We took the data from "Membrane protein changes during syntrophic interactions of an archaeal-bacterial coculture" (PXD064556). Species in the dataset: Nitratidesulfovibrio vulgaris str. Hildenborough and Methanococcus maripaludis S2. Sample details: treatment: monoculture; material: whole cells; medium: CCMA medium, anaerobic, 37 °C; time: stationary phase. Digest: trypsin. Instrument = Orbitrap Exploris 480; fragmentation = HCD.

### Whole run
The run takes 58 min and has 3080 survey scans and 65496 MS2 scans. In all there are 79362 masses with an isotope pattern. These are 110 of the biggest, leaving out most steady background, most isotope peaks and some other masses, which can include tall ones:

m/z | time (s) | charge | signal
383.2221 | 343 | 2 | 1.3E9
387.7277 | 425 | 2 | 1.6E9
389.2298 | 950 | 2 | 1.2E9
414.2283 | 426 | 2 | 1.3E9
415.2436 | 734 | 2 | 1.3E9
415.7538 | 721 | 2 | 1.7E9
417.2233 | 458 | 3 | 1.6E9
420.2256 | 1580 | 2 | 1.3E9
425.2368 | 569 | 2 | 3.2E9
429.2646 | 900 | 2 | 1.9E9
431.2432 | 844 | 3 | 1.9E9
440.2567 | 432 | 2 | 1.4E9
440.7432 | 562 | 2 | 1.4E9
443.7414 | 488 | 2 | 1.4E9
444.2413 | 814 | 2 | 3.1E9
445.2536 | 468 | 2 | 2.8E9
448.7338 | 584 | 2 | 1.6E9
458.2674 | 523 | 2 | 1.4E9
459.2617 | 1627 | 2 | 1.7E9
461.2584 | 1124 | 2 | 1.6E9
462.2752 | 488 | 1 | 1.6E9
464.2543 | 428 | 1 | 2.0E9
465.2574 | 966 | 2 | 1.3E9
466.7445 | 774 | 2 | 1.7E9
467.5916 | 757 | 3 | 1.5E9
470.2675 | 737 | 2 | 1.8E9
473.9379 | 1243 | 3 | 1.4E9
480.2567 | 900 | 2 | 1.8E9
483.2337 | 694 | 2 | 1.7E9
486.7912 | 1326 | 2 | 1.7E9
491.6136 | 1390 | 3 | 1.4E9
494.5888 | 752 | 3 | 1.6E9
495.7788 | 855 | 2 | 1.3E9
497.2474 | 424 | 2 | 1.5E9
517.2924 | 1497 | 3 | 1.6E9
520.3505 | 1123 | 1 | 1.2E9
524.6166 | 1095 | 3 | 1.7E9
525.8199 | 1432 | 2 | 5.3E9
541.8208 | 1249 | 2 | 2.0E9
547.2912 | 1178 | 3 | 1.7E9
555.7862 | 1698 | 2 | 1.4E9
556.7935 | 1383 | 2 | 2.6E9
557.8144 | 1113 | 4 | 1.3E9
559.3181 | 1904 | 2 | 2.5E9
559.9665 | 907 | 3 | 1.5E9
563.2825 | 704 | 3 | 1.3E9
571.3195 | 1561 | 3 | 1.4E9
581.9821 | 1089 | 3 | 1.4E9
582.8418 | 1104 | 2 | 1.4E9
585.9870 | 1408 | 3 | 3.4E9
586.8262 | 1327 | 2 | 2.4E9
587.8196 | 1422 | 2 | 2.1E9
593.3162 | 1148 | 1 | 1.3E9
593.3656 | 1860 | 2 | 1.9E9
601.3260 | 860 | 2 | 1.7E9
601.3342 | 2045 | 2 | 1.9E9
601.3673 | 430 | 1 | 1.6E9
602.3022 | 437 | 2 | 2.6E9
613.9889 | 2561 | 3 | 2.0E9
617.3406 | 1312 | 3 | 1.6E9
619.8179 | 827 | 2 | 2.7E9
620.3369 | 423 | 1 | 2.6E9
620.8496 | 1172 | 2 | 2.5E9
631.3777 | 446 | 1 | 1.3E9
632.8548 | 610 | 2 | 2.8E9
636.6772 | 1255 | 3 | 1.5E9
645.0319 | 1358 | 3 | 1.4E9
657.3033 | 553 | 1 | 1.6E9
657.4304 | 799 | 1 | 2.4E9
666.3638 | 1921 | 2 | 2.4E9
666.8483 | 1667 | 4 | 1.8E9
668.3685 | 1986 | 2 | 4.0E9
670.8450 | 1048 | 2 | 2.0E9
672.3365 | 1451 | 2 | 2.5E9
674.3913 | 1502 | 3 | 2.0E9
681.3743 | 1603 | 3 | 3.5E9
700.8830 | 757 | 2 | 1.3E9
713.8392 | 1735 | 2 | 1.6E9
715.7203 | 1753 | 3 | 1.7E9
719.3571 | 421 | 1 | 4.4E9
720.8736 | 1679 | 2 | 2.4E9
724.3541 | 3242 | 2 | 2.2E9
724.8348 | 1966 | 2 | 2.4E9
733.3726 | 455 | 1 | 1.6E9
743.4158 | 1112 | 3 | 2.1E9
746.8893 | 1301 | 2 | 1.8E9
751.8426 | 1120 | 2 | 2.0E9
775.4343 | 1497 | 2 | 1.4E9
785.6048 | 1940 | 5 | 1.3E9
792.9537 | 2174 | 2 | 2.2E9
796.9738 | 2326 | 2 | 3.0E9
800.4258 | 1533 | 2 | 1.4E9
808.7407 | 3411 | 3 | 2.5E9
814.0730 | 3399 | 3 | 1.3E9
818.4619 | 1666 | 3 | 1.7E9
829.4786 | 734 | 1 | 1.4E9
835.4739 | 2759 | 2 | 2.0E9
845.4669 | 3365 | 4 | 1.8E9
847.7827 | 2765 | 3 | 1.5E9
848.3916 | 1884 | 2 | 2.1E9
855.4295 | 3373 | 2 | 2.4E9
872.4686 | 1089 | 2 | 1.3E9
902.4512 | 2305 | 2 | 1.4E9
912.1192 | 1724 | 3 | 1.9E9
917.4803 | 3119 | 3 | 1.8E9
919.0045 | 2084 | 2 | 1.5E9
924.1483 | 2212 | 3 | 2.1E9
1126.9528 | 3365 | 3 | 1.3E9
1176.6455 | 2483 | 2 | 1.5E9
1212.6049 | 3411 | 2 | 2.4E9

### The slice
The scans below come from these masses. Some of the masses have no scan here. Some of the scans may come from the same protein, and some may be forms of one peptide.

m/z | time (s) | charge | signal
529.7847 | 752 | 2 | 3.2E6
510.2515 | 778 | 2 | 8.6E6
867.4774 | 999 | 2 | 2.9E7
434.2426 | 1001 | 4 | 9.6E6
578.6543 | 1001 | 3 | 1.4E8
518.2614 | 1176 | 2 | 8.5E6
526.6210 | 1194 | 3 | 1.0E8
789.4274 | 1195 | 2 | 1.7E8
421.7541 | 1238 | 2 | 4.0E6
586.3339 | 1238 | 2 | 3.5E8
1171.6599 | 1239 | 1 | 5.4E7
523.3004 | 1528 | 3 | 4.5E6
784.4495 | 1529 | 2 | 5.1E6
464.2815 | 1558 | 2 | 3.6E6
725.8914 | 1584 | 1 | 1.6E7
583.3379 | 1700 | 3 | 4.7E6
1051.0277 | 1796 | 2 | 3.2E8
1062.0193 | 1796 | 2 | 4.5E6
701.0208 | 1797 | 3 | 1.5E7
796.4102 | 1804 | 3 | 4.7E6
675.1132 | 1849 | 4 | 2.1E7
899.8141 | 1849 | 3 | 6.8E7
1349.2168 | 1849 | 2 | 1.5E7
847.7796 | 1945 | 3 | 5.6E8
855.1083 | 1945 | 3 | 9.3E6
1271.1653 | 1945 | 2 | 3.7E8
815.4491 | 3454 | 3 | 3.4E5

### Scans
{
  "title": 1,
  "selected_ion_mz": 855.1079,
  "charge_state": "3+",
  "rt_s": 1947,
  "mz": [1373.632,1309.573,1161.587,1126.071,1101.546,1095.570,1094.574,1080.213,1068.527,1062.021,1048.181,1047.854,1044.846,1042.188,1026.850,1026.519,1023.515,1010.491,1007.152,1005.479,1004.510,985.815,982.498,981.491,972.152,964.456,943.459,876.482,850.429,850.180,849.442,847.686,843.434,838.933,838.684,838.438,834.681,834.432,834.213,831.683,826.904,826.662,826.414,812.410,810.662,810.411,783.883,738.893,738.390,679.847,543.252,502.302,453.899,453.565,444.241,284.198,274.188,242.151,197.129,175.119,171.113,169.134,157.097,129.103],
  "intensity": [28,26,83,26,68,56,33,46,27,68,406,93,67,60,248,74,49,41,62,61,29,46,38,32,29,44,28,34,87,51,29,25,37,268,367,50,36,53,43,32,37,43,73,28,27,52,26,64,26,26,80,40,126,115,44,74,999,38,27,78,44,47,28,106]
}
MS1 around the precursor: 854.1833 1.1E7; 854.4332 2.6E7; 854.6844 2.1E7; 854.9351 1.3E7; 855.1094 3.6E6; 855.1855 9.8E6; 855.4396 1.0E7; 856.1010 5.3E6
Assignment: LQAKLDEIENTVENTNAEIIQR and a sodium ion in place of a proton (+21.982 Da), position not fixed by the fragments, probability 40%; alternatively QALKDYFQIDGDPIIRDGQGWK, probability 20%; alternatively something unlisted, probability 40%
Protein: Tetrahydromethanopterin S-methyltransferase subunit G (mtrG, Q6LWY8), if the peptide is right
Fragment matches under the best match: 175.12 y1 | 242.15 b2 | 679.85 b12-H2O^2+ | 810.41 b14^2+ | 826.90 y14^2+ | 849.44 p-NH3^3+ | 1005.48 y17^2+ | 1062.02 y18^2+ | 1126.07 y19^2+ | 1161.59 y20^2+

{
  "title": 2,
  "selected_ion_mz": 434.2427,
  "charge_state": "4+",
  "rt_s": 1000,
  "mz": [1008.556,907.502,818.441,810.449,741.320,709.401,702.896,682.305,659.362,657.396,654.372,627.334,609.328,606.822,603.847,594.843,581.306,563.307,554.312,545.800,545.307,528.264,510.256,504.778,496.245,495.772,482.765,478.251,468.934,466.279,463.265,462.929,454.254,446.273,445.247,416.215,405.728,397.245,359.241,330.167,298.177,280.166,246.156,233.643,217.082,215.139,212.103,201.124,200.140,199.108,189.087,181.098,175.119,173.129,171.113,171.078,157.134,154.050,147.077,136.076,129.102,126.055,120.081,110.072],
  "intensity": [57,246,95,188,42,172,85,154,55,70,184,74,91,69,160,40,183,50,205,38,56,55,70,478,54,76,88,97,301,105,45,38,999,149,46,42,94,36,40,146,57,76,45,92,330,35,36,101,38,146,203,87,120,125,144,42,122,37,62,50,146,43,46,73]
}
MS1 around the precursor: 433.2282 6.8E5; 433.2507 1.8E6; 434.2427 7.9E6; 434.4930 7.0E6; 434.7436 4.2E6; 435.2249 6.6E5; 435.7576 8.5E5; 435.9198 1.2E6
Assignment: SEIPTVVTPTKDYKR, probability 99%
Protein: Tetrahydromethanopterin S-methyltransferase subunit G (mtrG, Q6LWY8)
Fragment matches: 136.08 immonium Y | 171.11 int PT-CO | 173.13 int TV-CO | 175.12 y1 | 181.10 int PT-H2O | 189.09 a2 | 199.11 int PT | 201.12 int TV | 217.08 b2 | 233.64 y3^2+ | 280.17 int PTV-H2O | 298.18 int PTV | 330.17 b3 | 397.25 int PTVV | 405.73 y6^2+ | 445.25 y7-H2O^2+ | 454.25 y7^2+ | 466.28 y3 | 468.93 y12^3+ | 495.77 y8-H2O^2+ | 504.78 y8^2+ | 510.26 b5-H2O | 528.26 b5 | 545.31 y9-H2O^2+ | 545.80 y9-NH3^2+ | 554.31 y9^2+ | 581.31 y4 | 594.84 y10-H2O^2+ | 603.85 y10^2+ | 609.33 b6-H2O | 627.33 b6 | 654.37 y11^2+ | 702.90 y12^2+ | 709.40 y5 | 810.45 y6 | 907.50 y7 | 1008.56 y8

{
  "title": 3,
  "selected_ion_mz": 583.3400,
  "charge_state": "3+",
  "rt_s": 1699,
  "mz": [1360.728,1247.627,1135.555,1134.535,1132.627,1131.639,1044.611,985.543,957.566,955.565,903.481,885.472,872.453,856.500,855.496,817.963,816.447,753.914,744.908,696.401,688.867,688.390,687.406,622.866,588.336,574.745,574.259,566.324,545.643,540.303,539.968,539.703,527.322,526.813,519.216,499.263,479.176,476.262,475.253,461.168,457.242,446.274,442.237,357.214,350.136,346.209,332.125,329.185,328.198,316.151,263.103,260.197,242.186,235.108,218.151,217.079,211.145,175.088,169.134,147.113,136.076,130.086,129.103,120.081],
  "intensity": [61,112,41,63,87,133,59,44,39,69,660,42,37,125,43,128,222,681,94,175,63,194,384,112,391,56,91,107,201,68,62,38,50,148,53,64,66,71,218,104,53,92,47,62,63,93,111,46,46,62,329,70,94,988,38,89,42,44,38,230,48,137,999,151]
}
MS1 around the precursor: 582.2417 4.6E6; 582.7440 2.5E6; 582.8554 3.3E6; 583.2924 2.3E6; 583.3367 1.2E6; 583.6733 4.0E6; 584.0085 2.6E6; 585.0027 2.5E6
Assignment: LKDFLSSGERIELIK, probability 99%
Protein: 2-phospho-L-lactate guanylyltransferase (cofC, Q6M101)
Fragment matches: 120.08 immonium F | 129.10 y1-H2O | 130.09 y1-NH3 | 147.11 y1 | 242.19 b2 | 260.20 y2 | 357.21 b3 | 545.64 y14^3+ | 566.32 y10^2+ | 622.87 y11^2+ | 696.40 y12^2+ | 744.91 b13^2+ | 753.91 y13^2+ | 817.96 y14^2+ | 957.57 y8 | 1044.61 y9 | 1131.64 y10

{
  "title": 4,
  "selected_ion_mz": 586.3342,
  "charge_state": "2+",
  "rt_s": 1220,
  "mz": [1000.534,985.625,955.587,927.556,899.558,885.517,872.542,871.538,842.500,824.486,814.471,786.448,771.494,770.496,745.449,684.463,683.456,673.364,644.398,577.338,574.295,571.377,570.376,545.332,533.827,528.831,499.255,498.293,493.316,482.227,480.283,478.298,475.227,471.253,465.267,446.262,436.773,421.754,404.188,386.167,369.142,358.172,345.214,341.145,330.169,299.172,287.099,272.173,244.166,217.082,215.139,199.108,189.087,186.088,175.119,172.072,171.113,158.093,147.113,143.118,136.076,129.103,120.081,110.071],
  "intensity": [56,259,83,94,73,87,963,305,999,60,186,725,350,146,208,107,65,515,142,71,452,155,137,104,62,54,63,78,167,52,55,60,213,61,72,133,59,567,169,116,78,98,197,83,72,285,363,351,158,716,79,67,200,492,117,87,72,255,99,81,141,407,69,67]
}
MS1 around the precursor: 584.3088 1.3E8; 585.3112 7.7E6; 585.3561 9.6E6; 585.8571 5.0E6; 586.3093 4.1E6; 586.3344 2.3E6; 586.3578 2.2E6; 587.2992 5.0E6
Against scan 2, the neutral mass is about 562.29 Da lighter. Recurring here: that scan's b2 and b3. Moved by the same mass, divided by the ion's charge: that scan's y5 to 147.11 (y1 here), y7 to 345.21 (y3 here), y8 to 446.26 (y4 here), y12^2+ to 421.75 (y8^2+ here).
Assignment: SEIPTVVTPTK, probability 99%
Protein: Tetrahydromethanopterin S-methyltransferase subunit G (mtrG, Q6LWY8)
Fragment matches: 129.10 y1-H2O | 147.11 y1 | 189.09 a2 | 217.08 b2 | 330.17 b3 | 345.21 y3 | 421.75 y8^2+ | 446.26 y4 | 478.30 y9^2+ | 498.29 int PTVVT | 545.33 y5 | 644.40 y6 | 745.45 y7 | 824.49 y8-H2O | 842.50 y8 | 955.59 y9
Further peaks fit a co-eluting peptide: NAITSIGRIPK, 2+, precursor 585.36. Ions: 186.09 b2 | 244.17 y2 | 299.17 b3 | 570.38 y5 | 683.46 y6 | 770.50 y7 | 871.54 y8

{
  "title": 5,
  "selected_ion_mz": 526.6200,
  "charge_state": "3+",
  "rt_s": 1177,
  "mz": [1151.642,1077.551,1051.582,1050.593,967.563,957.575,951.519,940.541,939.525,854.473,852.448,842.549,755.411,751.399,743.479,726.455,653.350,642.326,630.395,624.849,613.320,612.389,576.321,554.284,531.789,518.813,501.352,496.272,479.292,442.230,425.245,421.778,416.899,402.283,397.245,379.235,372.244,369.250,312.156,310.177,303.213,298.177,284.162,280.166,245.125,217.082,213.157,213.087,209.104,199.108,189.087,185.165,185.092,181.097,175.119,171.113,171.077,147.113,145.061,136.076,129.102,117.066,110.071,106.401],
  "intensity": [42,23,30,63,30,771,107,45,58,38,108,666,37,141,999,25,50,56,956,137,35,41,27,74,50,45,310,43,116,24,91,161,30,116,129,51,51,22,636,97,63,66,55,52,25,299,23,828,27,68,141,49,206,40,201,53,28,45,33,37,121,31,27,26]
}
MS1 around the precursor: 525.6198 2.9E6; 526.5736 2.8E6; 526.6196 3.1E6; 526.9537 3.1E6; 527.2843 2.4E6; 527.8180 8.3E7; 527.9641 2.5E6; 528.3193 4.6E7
Against scan 2, the neutral mass is about 156.10 Da lighter. Shared peaks include scan 2's b2. Shifted by that mass, divided by the ion's charge: scan 2's y3 to 310.18 (y2 here), y7 to 751.40 (y6 here), y8 to 852.45 (y7 here), y11^2+ to 576.32 (y10^2+ here), y12^2+ to 624.85 (y11^2+ here).
Assignment: SEIPTVVTPTKDYK, probability 99%
Protein: Tetrahydromethanopterin S-methyltransferase subunit G (mtrG, Q6LWY8)
Fragment matches: 129.10 y1-H2O | 136.08 immonium Y | 147.11 y1 | 189.09 a2 | 217.08 b2 | 280.17 int PTV-H2O | 298.18 int PTV | 310.18 y2 | 312.16 b3-H2O | 397.25 int PTVV | 416.90 y11^3+ | 442.23 int PTKD | 576.32 y10^2+ | 624.85 y11^2+ | 751.40 y6 | 852.45 y7 | 951.52 y8 | 1050.59 y9 | 1151.64 y10

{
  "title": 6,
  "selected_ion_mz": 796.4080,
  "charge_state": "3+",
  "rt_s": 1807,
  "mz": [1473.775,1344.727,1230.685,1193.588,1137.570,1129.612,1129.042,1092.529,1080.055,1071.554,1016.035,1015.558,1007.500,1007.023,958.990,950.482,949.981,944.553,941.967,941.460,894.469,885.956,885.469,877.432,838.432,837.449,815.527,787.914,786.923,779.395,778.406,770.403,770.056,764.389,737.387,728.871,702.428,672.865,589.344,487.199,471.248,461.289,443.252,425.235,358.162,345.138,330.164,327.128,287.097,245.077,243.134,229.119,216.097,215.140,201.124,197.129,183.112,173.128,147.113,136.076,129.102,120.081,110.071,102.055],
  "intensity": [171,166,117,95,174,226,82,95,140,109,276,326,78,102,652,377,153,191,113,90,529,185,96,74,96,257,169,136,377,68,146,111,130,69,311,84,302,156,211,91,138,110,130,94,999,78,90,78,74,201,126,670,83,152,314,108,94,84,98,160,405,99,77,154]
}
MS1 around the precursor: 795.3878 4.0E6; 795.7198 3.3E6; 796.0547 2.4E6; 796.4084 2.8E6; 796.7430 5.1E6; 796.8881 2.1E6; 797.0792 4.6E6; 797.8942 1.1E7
Assignment: LDEIENTVENTNAEIIQRTGK, probability 99%
Protein: Tetrahydromethanopterin S-methyltransferase subunit G (mtrG, Q6LWY8)
Fragment matches: 102.06 immonium E | 129.10 y1-H2O | 147.11 y1 | 201.12 a2 | 215.14 int EI-CO | 216.10 int NT | 229.12 b2 | 243.13 int EI | 245.08 int DE | 330.16 a3 | 358.16 b3 | 443.25 a4 | 461.29 y4 | 471.25 b4 | 589.34 y5 | 672.87 y12^2+ | 702.43 y6 | 728.87 y13-NH3^2+ | 737.39 y13^2+ | 778.41 y14-NH3^2+ | 786.92 y14^2+ | 837.45 y15^2+ | 885.47 y16-H2O^2+ | 885.96 y16-NH3^2+ | 894.47 y16^2+ | 944.55 y8 | 949.98 y17-H2O^2+ | 950.48 y17-NH3^2+ | 958.99 y17^2+ | 1007.02 y18-NH3^2+ | 1080.06 y19^2+ | 1137.57 y20^2+ | 1230.69 y11 | 1344.73 y12 | 1473.78 y13

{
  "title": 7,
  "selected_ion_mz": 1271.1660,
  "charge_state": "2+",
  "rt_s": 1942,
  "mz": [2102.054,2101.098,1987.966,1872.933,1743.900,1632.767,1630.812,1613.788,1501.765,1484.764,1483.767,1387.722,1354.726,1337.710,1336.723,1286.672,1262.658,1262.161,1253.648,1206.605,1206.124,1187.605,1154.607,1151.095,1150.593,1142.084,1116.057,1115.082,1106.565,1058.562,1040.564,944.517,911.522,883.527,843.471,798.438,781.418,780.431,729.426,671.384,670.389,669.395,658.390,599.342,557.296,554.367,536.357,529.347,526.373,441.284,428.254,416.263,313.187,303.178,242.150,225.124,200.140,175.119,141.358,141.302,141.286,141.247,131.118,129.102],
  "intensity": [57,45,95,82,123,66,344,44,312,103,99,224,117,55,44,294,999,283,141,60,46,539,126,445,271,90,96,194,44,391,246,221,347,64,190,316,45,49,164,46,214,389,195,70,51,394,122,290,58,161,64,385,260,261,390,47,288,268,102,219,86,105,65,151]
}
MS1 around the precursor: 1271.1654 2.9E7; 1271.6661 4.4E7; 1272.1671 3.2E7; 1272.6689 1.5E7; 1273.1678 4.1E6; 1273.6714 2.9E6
Assignment: LQAKLDEIENTVENTNAEIIQR, probability 99%
Protein: Tetrahydromethanopterin S-methyltransferase subunit G (mtrG, Q6LWY8)
Fragment matches: 175.12 y1 | 200.14 int AK | 225.12 b2-NH3 | 242.15 b2 | 303.18 y2 | 313.19 b3 | 416.26 y3 | 428.25 int AKLD | 441.28 b4 | 526.37 a5 | 529.35 y4 | 536.36 b5-H2O | 554.37 b5 | 658.39 y5 | 669.40 b6 | 729.43 y6 | 780.43 b7-H2O | 781.42 b7-NH3 | 798.44 b7 | 843.47 y7 | 883.53 a8 | 911.52 b8 | 944.52 y8 | 1040.56 b9 | 1058.56 y9 | 1106.57 y19-NH3^2+ | 1115.08 y19^2+ | 1142.08 y20-NH3^2+ | 1150.59 y20^2+ | 1151.10 y20^2+ iso1 | 1154.61 b10 | 1187.61 y10 | 1262.16 p-H2O^2+ | 1262.66 p-NH3^2+ | 1286.67 y11 | 1336.72 b12-H2O | 1337.71 b12-NH3 | 1354.73 b12 | 1387.72 y12 | 1483.77 b13 | 1484.76 b13 iso1 | 1501.77 y13 | 1613.79 y14-NH3 | 1630.81 y14 | 1743.90 y15 | 1872.93 y16 | 1987.97 y17

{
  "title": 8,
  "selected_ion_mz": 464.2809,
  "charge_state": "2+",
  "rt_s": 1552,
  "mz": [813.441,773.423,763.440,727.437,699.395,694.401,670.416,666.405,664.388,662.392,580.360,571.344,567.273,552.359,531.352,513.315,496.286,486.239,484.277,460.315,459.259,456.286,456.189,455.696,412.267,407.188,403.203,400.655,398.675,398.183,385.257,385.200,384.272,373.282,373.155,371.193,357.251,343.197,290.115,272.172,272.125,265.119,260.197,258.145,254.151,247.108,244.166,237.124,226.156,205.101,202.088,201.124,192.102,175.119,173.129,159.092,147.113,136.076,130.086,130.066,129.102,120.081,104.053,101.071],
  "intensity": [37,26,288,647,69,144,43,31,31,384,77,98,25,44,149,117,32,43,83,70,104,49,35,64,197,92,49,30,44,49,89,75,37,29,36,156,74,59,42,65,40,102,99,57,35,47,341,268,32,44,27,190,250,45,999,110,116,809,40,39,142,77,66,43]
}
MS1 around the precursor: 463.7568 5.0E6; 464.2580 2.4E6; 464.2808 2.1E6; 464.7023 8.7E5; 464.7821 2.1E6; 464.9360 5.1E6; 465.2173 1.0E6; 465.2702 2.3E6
Assignment: SLGVDVLPK, probability 99%
Protein: 2-phospho-L-lactate guanylyltransferase (cofC, Q6M101)
Fragment matches: 129.10 y1-H2O | 130.09 y1-NH3 | 147.11 y1 | 173.13 a2 | 201.12 b2 | 226.16 y2-H2O | 244.17 y2 | 258.15 b3 | 272.13 int GVD | 357.25 y3 | 371.19 int GVDV | 571.34 y5 | 670.42 y6 | 727.44 y7 | 763.44 b8-H2O
Further peaks fit a co-eluting peptide: RLAAPANWQLPR, 3+, precursor 464.94. Ions: 175.12 y1 | 272.17 y2 | 385.26 y3 | 412.27 b4 | 513.32 y4 | 580.36 b6 | 694.40 b7 | 699.40 y5 | 813.44 y6

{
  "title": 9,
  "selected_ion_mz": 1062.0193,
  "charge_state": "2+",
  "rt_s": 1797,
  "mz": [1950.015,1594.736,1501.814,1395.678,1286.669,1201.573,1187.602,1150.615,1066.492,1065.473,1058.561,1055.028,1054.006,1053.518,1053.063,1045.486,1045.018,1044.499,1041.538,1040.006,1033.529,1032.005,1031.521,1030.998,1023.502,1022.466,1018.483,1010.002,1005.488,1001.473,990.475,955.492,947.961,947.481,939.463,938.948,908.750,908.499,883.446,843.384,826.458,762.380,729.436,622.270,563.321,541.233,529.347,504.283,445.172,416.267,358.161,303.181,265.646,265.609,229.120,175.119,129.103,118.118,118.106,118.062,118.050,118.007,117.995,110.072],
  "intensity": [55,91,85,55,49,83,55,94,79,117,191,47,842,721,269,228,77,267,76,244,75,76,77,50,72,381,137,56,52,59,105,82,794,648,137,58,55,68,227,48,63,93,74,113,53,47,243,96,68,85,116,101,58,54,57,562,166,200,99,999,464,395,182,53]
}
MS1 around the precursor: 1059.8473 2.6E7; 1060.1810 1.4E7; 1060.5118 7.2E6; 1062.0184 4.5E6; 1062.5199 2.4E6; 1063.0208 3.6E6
Against scan 6, this peptide measures about 264.18 Da lighter. The peaks in common include scan 6's b2 and b3. Moved by the same mass, divided by the ion's charge: that scan's y19^2+ to 947.96 (y16^2+ here), y20^2+ to 1005.49 (y17^2+ here).
Assignment: LDEIENTVENTNAEIIQR plus a sodium ion in place of a proton (+21.982 Da), site not determined, probability 90%
Protein: Tetrahydromethanopterin S-methyltransferase subunit G (mtrG, Q6LWY8)
Fragment matches: 175.12 y1 | 229.12 b2 | 303.18 y2 | 358.16 b3 | 416.27 y3 | 529.35 y4 | 622.27 b5 | 729.44 y6 | 883.45 y15^2+ | 938.95 y16-H2O^2+ | 947.96 y16^2+ | 1005.49 y17^2+ | 1041.54 y9-NH3 | 1053.52 p-NH3^2+ | 1058.56 y9 | 1065.47 b9 | 1187.60 y10 | 1286.67 y11

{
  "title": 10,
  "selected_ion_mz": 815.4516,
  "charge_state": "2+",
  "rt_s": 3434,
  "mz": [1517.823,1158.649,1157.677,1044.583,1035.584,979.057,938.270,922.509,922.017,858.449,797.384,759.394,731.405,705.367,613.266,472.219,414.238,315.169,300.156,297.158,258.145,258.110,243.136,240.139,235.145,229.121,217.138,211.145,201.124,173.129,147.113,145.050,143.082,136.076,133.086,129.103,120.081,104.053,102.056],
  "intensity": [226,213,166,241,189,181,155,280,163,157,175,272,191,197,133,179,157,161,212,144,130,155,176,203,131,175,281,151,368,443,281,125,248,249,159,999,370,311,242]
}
Assignment: no reliable match

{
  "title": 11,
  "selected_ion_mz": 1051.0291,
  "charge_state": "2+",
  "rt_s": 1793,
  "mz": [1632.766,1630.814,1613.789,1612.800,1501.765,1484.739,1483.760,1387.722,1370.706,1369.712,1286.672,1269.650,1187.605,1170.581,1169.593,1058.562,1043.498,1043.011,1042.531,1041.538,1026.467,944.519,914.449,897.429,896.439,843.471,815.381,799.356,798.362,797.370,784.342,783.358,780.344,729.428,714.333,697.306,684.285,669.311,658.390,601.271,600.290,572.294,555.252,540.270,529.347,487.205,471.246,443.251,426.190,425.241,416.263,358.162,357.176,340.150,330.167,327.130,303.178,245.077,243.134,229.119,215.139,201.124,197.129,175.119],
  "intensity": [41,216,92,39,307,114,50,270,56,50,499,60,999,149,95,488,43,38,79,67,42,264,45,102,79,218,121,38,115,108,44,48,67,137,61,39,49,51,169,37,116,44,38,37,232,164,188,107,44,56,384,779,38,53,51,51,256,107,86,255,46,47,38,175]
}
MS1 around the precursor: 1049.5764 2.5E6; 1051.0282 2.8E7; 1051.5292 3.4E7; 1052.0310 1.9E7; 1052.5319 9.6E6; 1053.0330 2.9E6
Relative to scan 9, the neutral mass is about 21.98 Da lighter. Shared peaks include scan 9's y1, y2, y3, y4, y6, y9, y10 and y11. Shifted by that mass: scan 9's b5 to 600.29, b9 to 1043.50.
Assignment: LDEIENTVENTNAEIIQR, probability 99%
Protein: Tetrahydromethanopterin S-methyltransferase subunit G (mtrG, Q6LWY8)
Fragment matches: 175.12 y1 | 201.12 a2 | 215.14 int EI-CO | 229.12 b2 | 243.13 int EI | 245.08 int DE | 303.18 y2 | 330.17 a3 | 340.15 b3-H2O | 357.18 int IEN | 358.16 b3 | 416.26 y3 | 443.25 a4 | 471.25 b4 | 487.21 int DEIE | 529.35 y4 | 572.29 a5 | 600.29 b5 | 658.39 y5 | 697.31 b6-NH3 | 714.33 b6 | 729.43 y6 | 797.37 b7-H2O | 815.38 b7 | 843.47 y7 | 896.44 b8-H2O | 897.43 b8-NH3 | 914.45 b8 | 944.52 y8 | 1026.47 b9-NH3 | 1041.54 y9-NH3 | 1043.50 b9 | 1058.56 y9 | 1169.59 y10-H2O | 1170.58 y10-NH3 | 1187.61 y10 | 1269.65 y11-NH3 | 1286.67 y11 | 1369.71 y12-H2O | 1370.71 y12-NH3 | 1387.72 y12 | 1483.76 y13-H2O | 1484.74 y13-NH3 | 1501.77 y13 | 1612.80 y14-H2O | 1613.79 y14-NH3 | 1630.81 y14

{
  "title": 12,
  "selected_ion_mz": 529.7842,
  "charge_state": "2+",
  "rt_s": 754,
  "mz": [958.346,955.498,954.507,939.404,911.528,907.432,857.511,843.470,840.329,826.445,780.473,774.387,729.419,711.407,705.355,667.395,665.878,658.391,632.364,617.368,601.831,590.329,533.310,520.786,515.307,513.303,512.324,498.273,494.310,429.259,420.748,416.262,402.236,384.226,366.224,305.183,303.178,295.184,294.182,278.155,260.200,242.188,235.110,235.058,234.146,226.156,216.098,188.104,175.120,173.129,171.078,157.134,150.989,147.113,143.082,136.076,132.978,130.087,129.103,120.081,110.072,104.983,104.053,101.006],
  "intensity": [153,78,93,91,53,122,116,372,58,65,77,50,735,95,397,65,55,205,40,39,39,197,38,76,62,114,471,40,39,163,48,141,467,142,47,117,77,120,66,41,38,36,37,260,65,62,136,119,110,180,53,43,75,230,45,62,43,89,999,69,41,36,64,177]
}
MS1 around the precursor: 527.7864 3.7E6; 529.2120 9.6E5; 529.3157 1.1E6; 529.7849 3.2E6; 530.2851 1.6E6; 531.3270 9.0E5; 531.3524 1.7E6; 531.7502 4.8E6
Against scan 11, the neutral mass is about 1042.49 Da lighter. Shared peaks include that scan's y1, y2, y3, y5, y6 and y7.
Assignment: NTNAEIIQR, probability 99%
Protein: Tetrahydromethanopterin S-methyltransferase subunit G (mtrG, Q6LWY8)
Fragment matches: 175.12 y1 | 188.10 a2 | 216.10 b2 | 303.18 y2 | 416.26 y3 | 512.32 y4-NH3 | 658.39 y5 | 729.42 y6 | 826.45 y7-NH3 | 843.47 y7

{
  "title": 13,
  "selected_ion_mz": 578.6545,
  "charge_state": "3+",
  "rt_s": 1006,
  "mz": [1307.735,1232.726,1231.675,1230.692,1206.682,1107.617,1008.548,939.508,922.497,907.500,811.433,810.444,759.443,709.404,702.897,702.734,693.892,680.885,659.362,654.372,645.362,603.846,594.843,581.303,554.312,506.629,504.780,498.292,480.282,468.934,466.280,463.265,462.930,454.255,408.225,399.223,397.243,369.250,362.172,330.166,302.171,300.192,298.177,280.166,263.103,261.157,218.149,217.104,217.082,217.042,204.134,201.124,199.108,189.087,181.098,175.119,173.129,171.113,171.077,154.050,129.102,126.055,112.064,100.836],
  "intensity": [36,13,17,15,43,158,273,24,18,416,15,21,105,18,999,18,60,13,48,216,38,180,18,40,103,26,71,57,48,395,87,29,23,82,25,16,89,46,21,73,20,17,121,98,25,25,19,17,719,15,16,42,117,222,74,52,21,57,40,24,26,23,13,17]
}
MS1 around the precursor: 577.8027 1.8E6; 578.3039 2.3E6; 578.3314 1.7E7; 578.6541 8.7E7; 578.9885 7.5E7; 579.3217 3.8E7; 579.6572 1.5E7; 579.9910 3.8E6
Same neutral mass as scan 2, at another charge and at about the same time. Recurring here: that scan's y7^2+, y8, y8^2+, y9^2+, y10^2+, y11^2+, y12^2+ and y12^3+.
Assignment: SEIPTVVTPTKDYKR, probability 99%
Protein: Tetrahydromethanopterin S-methyltransferase subunit G (mtrG, Q6LWY8)
Fragment matches: 171.11 int PT-CO | 173.13 int TV-CO | 175.12 y1 | 181.10 int PT-H2O | 189.09 a2 | 199.11 int PT | 201.12 int TV | 217.08 b2 | 280.17 int PTV-H2O | 298.18 int PTV | 300.19 int TVV | 302.17 a3 | 330.17 b3 | 397.24 int PTVV | 399.22 int VTPT | 454.26 y7^2+ | 466.28 y3 | 468.93 y12^3+ | 498.29 int PTVVT | 504.78 y8^2+ | 506.63 y13^3+ | 554.31 y9^2+ | 581.30 y4 | 594.84 y10-H2O^2+ | 603.85 y10^2+ | 645.36 y11-H2O^2+ | 654.37 y11^2+ | 693.89 y12-H2O^2+ | 702.90 y12^2+ | 709.40 y5 | 759.44 y13^2+ | 810.44 y6 | 907.50 y7 | 1008.55 y8 | 1107.62 y9 | 1206.68 y10 | 1307.74 y11

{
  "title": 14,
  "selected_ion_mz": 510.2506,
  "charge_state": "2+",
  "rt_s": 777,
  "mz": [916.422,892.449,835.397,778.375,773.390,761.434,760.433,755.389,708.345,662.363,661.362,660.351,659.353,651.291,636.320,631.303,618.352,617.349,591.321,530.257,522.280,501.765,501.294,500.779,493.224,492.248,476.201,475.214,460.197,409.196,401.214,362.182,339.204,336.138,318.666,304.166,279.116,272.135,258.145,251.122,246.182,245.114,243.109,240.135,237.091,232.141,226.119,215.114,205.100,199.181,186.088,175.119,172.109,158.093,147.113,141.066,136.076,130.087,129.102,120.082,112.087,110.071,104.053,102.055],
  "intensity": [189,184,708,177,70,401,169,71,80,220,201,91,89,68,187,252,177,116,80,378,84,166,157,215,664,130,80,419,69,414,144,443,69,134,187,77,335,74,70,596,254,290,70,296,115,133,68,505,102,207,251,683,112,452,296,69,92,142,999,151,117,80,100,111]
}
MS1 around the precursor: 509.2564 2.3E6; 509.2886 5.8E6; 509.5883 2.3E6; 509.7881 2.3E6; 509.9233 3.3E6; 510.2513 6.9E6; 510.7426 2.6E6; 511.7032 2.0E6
Assignment: unassigned
Several fragments fit a peptide of similar m/z: NAGFTPEER, 2+, precursor 510.74. Ions: 175.12 y1 | 186.09 b2 | 243.11 b3 | 530.26 y4 | 631.30 y5 | 778.38 y6 | 835.40 y7

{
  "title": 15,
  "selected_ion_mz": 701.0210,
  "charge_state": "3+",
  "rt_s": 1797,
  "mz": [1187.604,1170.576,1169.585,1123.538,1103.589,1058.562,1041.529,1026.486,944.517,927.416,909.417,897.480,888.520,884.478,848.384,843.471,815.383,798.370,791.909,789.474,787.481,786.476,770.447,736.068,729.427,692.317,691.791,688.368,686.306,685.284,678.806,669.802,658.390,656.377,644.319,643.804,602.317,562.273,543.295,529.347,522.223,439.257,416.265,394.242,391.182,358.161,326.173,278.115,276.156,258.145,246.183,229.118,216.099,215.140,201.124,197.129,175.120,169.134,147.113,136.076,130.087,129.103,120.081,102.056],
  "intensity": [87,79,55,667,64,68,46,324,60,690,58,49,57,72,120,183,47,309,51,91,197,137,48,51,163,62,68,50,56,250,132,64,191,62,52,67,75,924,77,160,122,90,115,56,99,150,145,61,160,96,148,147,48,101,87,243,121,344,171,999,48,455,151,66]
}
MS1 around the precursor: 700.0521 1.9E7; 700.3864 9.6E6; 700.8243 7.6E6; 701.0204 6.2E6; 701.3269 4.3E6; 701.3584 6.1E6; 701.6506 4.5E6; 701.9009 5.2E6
The same neutral mass as scan 11, at another charge and at about the same time. Shared peaks include that scan's y3, y4, y5, y6, y7, y8, y9 and y10.
Assignment: LDEIENTVENTNAEIIQR, probability 99%
Protein: Tetrahydromethanopterin S-methyltransferase subunit G (mtrG, Q6LWY8)
Fragment matches: 102.06 immonium E | 175.12 y1 | 201.12 a2 | 229.12 b2 | 358.16 b3 | 416.27 y3 | 529.35 y4 | 658.39 y5 | 729.43 y6 | 815.38 b7 | 843.47 y7 | 944.52 y8 | 1041.53 y9-NH3 | 1058.56 y9 | 1169.59 y10-H2O | 1170.58 y10-NH3 | 1187.60 y10
Further peaks fit a co-eluting peptide: GGYPVELYMDEK, 2+, precursor 700.83. Ions: 147.11 y1 | 276.16 y2 | 278.12 b3 | 391.18 y3 | 522.22 y4 | 685.28 y5 | 798.37 y6 | 927.42 y7 | 1026.49 y8 | 1123.54 y9

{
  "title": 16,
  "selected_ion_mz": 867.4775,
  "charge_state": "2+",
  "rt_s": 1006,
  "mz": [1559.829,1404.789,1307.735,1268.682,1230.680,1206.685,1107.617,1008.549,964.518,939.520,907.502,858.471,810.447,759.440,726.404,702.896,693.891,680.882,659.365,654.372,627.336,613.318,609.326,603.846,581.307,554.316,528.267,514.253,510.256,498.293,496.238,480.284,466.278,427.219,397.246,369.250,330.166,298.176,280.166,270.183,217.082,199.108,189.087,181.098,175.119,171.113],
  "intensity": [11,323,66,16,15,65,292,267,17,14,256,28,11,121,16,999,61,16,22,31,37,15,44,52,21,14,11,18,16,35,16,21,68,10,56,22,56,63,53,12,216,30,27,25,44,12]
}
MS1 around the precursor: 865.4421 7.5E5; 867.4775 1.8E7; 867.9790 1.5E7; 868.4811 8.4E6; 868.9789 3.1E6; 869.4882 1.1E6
The same neutral mass as scan 13, at another charge and at about the same time. The peaks in common include scan 13's y9, y9^2+, y10, y10^2+, y11, y11^2+, y12^2+ and y13^2+.
Assignment: SEIPTVVTPTKDYKR, probability 99%
Protein: Tetrahydromethanopterin S-methyltransferase subunit G (mtrG, Q6LWY8)
Fragment matches: 171.11 int PT-CO | 175.12 y1 | 181.10 int PT-H2O | 189.09 a2 | 199.11 int PT | 217.08 b2 | 280.17 int PTV-H2O | 298.18 int PTV | 330.17 b3 | 397.25 int PTVV | 427.22 b4 | 466.28 y3 | 498.29 int PTVVT | 510.26 b5-H2O | 528.27 b5 | 554.32 y9^2+ | 581.31 y4 | 603.85 y10^2+ | 609.33 b6-H2O | 627.34 b6 | 654.37 y11^2+ | 693.89 y12-H2O^2+ | 702.90 y12^2+ | 726.40 b7 | 759.44 y13^2+ | 810.45 y6 | 858.47 p-H2O^2+ | 907.50 y7 | 1008.55 y8 | 1107.62 y9 | 1206.69 y10 | 1268.68 b12 | 1307.74 y11 | 1404.79 y12 | 1559.83 b14

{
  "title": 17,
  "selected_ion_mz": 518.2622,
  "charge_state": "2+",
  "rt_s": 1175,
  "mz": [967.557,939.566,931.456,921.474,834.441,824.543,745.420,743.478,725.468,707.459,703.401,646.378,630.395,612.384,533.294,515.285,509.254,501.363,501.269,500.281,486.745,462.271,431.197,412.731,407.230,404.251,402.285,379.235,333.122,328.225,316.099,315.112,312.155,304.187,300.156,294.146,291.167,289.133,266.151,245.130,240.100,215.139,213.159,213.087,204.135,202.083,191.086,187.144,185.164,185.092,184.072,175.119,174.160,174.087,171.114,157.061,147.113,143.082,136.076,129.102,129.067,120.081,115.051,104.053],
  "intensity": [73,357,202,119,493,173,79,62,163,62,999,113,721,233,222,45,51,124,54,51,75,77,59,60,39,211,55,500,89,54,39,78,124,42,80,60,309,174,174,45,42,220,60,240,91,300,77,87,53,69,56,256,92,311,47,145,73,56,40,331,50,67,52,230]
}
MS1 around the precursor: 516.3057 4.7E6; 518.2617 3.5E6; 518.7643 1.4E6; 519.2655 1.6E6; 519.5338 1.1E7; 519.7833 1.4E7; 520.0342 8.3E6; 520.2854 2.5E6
Assignment: no confident match

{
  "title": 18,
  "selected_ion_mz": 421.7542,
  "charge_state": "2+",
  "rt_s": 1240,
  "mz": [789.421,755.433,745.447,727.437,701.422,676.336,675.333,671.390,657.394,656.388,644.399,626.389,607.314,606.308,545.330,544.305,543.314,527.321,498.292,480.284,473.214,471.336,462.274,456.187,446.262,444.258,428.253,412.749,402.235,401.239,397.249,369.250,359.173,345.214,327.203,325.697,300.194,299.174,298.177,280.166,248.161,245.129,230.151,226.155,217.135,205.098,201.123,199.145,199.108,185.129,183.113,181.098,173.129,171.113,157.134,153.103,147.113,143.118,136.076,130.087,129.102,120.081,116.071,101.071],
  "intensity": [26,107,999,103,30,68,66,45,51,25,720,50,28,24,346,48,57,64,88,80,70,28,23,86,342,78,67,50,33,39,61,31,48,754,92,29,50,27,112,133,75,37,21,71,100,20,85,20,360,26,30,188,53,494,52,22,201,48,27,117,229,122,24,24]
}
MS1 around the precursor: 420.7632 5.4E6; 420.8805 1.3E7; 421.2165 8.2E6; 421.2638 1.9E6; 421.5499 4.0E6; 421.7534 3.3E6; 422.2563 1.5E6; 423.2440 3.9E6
Compared with scan 4, the neutral mass is about 329.16 Da lighter. The two peak together, so the shorter may have broken off the longer in the ion source. Recurring here: that scan's y1, y3, y4, y5, y6 and y7.
Assignment: PTVVTPTK, probability 99%
Protein: Tetrahydromethanopterin S-methyltransferase subunit G (mtrG, Q6LWY8)
Fragment matches: 129.10 y1-H2O | 130.09 y1-NH3 | 147.11 y1 | 171.11 a2 | 173.13 int TV-CO | 181.10 b2-H2O | 183.11 int TV-H2O | 199.11 b2 | 199.15 int VV | 201.12 int TV | 230.15 y2-H2O | 248.16 y2 | 280.17 b3-H2O | 298.18 b3 | 300.19 int TVV | 327.20 y3-H2O | 345.21 y3 | 369.25 a4 | 397.25 b4 | 401.24 int TVVT | 412.75 p-H2O^2+ | 428.25 y4-H2O | 446.26 y4 | 480.28 b5-H2O | 498.29 b5 | 527.32 y5-H2O | 545.33 y5 | 626.39 y6-H2O | 644.40 y6 | 727.44 y7-H2O | 745.45 y7

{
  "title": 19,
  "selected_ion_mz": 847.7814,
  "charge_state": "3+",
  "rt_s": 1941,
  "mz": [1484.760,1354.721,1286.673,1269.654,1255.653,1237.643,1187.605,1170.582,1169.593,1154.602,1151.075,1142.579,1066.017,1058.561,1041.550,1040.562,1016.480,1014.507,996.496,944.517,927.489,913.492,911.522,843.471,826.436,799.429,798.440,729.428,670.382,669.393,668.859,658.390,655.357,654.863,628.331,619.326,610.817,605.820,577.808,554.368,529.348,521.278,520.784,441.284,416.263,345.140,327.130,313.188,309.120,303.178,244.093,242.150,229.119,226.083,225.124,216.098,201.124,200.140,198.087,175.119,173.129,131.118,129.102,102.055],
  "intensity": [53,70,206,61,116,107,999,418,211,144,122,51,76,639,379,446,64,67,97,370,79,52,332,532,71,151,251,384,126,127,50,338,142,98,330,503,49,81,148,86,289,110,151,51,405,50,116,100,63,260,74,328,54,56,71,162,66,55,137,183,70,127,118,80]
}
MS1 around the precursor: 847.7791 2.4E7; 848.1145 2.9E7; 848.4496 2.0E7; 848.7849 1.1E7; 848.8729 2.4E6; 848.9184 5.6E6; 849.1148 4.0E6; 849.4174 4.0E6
Same neutral mass as scan 7, at another charge and at about the same time. Recurring here: that scan's y4, y5, y6, y7, y8, y9, y10 and y11.
Assignment: LQAKLDEIENTVENTNAEIIQR, probability 99%
Protein: Tetrahydromethanopterin S-methyltransferase subunit G (mtrG, Q6LWY8)
Fragment matches: 102.06 immonium E | 173.13 int TV-CO | 175.12 y1 | 198.09 int NT-H2O | 200.14 int AK | 201.12 int TV | 216.10 int NT | 225.12 b2-NH3 | 226.08 int EN-H2O | 229.12 int LD | 242.15 b2 | 244.09 int EN | 303.18 y2 | 313.19 b3 | 327.13 int ENT-H2O | 345.14 int ENT | 416.26 y3 | 441.28 b4 | 520.78 b9^2+ | 529.35 y4 | 554.37 b5 | 577.81 b10^2+ | 619.33 b11-H2O^2+ | 628.33 b11^2+ | 658.39 y5 | 668.86 b12-H2O^2+ | 669.39 b6 | 729.43 y6 | 798.44 b7 | 826.44 y7-NH3 | 843.47 y7 | 911.52 b8 | 927.49 y8-NH3 | 944.52 y8 | 1040.56 b9 | 1058.56 y9 | 1154.60 b10 | 1169.59 y10-H2O | 1170.58 y10-NH3 | 1187.61 y10 | 1237.64 b11-H2O | 1255.65 b11 | 1269.65 y11-NH3 | 1286.67 y11 | 1354.72 b12

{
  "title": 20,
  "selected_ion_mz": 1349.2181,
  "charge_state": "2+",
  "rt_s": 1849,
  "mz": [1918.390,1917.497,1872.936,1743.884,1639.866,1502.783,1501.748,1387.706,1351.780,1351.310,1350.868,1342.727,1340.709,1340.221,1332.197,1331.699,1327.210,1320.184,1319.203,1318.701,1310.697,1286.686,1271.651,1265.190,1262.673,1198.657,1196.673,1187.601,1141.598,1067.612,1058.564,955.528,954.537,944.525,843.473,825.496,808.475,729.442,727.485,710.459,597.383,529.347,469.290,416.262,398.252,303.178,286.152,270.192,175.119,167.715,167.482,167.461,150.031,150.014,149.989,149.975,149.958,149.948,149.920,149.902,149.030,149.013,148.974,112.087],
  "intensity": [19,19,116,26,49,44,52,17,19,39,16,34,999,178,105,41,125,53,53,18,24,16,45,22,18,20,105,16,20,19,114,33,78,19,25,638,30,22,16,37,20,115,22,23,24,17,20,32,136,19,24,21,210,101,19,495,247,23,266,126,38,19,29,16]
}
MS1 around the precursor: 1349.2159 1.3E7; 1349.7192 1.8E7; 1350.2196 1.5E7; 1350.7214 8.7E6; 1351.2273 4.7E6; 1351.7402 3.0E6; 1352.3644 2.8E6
Relative to scan 19, the neutral mass is about 156.10 Da heavier. Shared peaks include scan 19's y2, y3, y4, y7, y8, y9, y10 and y11. Shifted by that mass: that scan's b2 to 398.25 (b3 here), b3 to 469.29 (b4 here), b4 to 597.38 (b5 here), b5 to 710.46 (b6 here), b6 to 825.50 (b7 here).
Assignment: RLQAKLDEIENTVENTNAEIIQR, probability 99%
Protein: Tetrahydromethanopterin S-methyltransferase subunit G (mtrG, Q6LWY8)
Fragment matches: 112.09 immonium R-NH3 | 175.12 y1 | 270.19 b2 | 286.15 y2-NH3 | 303.18 y2 | 398.25 b3 | 416.26 y3 | 469.29 b4 | 529.35 y4 | 597.38 b5 | 710.46 b6 | 808.48 b7-NH3 | 825.50 b7 | 843.47 y7 | 944.53 y8 | 954.54 b8 | 1058.56 y9 | 1067.61 b9 | 1141.60 b20^2+ | 1187.60 y10 | 1196.67 b10 | 1286.69 y11 | 1310.70 b11 | 1340.22 p-H2O^2+ | 1340.71 p-NH3^2+ | 1387.71 y12 | 1501.75 y13 | 1639.87 b14 | 1743.88 y15 | 1872.94 y16

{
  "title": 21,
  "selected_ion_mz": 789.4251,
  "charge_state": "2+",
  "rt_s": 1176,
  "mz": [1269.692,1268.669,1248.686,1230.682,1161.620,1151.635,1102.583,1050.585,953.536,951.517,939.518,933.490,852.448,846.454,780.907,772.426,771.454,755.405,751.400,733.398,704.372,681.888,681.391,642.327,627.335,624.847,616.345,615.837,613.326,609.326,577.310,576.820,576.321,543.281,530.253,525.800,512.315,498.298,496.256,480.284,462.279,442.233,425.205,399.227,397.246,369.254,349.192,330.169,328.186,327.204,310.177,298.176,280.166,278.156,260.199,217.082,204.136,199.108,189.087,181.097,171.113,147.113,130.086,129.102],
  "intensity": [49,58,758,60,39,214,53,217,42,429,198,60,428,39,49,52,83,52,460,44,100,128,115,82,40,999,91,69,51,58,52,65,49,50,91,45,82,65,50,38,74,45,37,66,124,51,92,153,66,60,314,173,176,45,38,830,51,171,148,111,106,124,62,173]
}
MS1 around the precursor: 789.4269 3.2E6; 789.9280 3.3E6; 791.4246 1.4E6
The same neutral mass as scan 5, in a different charge state and at about the same time. Recurring here: scan 5's y2, y6, y7, y8, y9, y10, y10^2+ and y11^2+.
Assignment: SEIPTVVTPTKDYK, probability 99%
Protein: Tetrahydromethanopterin S-methyltransferase subunit G (mtrG, Q6LWY8)
Fragment matches: 129.10 y1-H2O | 130.09 y1-NH3 | 147.11 y1 | 171.11 int PT-CO | 181.10 int PT-H2O | 189.09 a2 | 199.11 int PT | 217.08 b2 | 280.17 int PTV-H2O | 298.18 int PTV | 310.18 y2 | 327.20 int PTK | 330.17 b3 | 397.25 int PTVV | 399.23 int VTPT | 425.21 y3 | 442.23 int PTKD | 525.80 y9^2+ | 576.32 y10^2+ | 576.82 y10^2+ iso1 | 609.33 b6-H2O | 615.84 y11-H2O^2+ | 624.85 y11^2+ | 627.34 b6 | 681.39 y12^2+ | 681.89 y12^2+ iso1 | 751.40 y6 | 780.91 p-NH3^2+ | 852.45 y7 | 951.52 y8 | 1050.59 y9 | 1151.64 y10 | 1230.68 y11-H2O | 1248.69 y11 | 1268.67 b12

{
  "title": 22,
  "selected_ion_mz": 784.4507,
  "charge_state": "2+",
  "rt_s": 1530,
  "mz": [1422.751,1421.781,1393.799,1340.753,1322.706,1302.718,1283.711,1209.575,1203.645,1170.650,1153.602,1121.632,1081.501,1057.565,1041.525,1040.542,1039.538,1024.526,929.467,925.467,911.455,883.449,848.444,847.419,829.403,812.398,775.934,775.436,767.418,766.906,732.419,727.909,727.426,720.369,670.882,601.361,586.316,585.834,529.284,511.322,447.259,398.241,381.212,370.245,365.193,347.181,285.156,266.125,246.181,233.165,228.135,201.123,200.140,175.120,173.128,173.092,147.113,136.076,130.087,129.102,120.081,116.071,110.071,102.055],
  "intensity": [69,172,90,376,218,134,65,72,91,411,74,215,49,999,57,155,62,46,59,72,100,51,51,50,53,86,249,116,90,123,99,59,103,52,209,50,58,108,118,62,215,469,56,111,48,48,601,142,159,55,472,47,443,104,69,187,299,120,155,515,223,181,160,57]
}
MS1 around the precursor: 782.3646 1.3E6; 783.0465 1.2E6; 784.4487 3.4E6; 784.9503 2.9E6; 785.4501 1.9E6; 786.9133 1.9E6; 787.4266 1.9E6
Assignment: NLGIIPIREDSNVK, probability 99%
Protein: 2-phospho-L-lactate guanylyltransferase (cofC, Q6M101)
Fragment matches: 102.06 immonium E | 129.10 y1-H2O | 130.09 y1-NH3 | 147.11 y1 | 200.14 a2 | 228.14 b2 | 246.18 y2 | 285.16 b3 | 370.25 a4 | 381.21 b4-NH3 | 398.24 b4 | 447.26 y4 | 511.32 b5 | 529.28 y9^2+ | 585.83 y10^2+ | 670.88 y12^2+ | 727.43 y13^2+ | 775.44 p-H2O^2+ | 775.93 p-NH3^2+ | 847.42 y7 | 1040.54 y9-NH3 | 1057.57 y9 | 1121.63 b10 | 1170.65 y10 | 1322.71 b12 | 1340.75 y12 | 1421.78 b13

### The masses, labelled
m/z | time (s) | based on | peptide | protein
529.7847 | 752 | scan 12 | NTNAEIIQR | mtrG
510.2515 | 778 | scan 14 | not assigned | -
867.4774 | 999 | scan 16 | SEIPTVVTPTKDYKR | mtrG
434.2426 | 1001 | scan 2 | SEIPTVVTPTKDYKR | mtrG
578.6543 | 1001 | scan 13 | SEIPTVVTPTKDYKR | mtrG
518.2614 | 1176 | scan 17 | not assigned | -
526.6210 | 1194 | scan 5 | SEIPTVVTPTKDYK | mtrG
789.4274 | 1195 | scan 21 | SEIPTVVTPTKDYK | mtrG
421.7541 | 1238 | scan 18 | PTVVTPTK | mtrG
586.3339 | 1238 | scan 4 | SEIPTVVTPTK | mtrG
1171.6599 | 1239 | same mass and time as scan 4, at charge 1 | SEIPTVVTPTK | mtrG
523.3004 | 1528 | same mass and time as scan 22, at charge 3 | NLGIIPIREDSNVK | cofC
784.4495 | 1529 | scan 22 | NLGIIPIREDSNVK | cofC
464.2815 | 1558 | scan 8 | SLGVDVLPK | cofC
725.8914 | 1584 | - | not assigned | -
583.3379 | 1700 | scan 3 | LKDFLSSGERIELIK | cofC
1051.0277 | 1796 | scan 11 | LDEIENTVENTNAEIIQR | mtrG
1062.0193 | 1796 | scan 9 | LDEIENTVENTNAEIIQR with a sodium ion in place of a proton (+21.982 Da) (unlocalised) | mtrG
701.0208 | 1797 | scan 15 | LDEIENTVENTNAEIIQR | mtrG
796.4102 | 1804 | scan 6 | LDEIENTVENTNAEIIQRTGK | mtrG
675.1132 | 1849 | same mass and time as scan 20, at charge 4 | RLQAKLDEIENTVENTNAEIIQR | mtrG
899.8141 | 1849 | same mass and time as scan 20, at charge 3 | RLQAKLDEIENTVENTNAEIIQR | mtrG
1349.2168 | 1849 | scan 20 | RLQAKLDEIENTVENTNAEIIQR | mtrG
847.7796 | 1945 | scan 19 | LQAKLDEIENTVENTNAEIIQR | mtrG
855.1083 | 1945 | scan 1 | LQAKLDEIENTVENTNAEIIQR and a sodium ion in place of a proton (+21.982 Da), position not fixed by the fragments (only a guess) | mtrG, if the peptide is right
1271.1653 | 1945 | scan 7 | LQAKLDEIENTVENTNAEIIQR | mtrG
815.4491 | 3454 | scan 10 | not assigned | -

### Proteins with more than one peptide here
- Scans 2, 4, 5, 6, 7, 9, 11, 12, 13, 15, 16, 18, 19, 20 and 21: 9 peptides of Tetrahydromethanopterin S-methyltransferase subunit G (mtrG, Q6LWY8). These scans cover residues 2-41 of its 74 residues. Scan 1 may belong here too.
- Scans 3, 8 and 22: 3 peptides of 2-phospho-L-lactate guanylyltransferase (cofC, Q6M101). These scans cover residues 18-32, 64-77 and 202-210 of its 222 residues.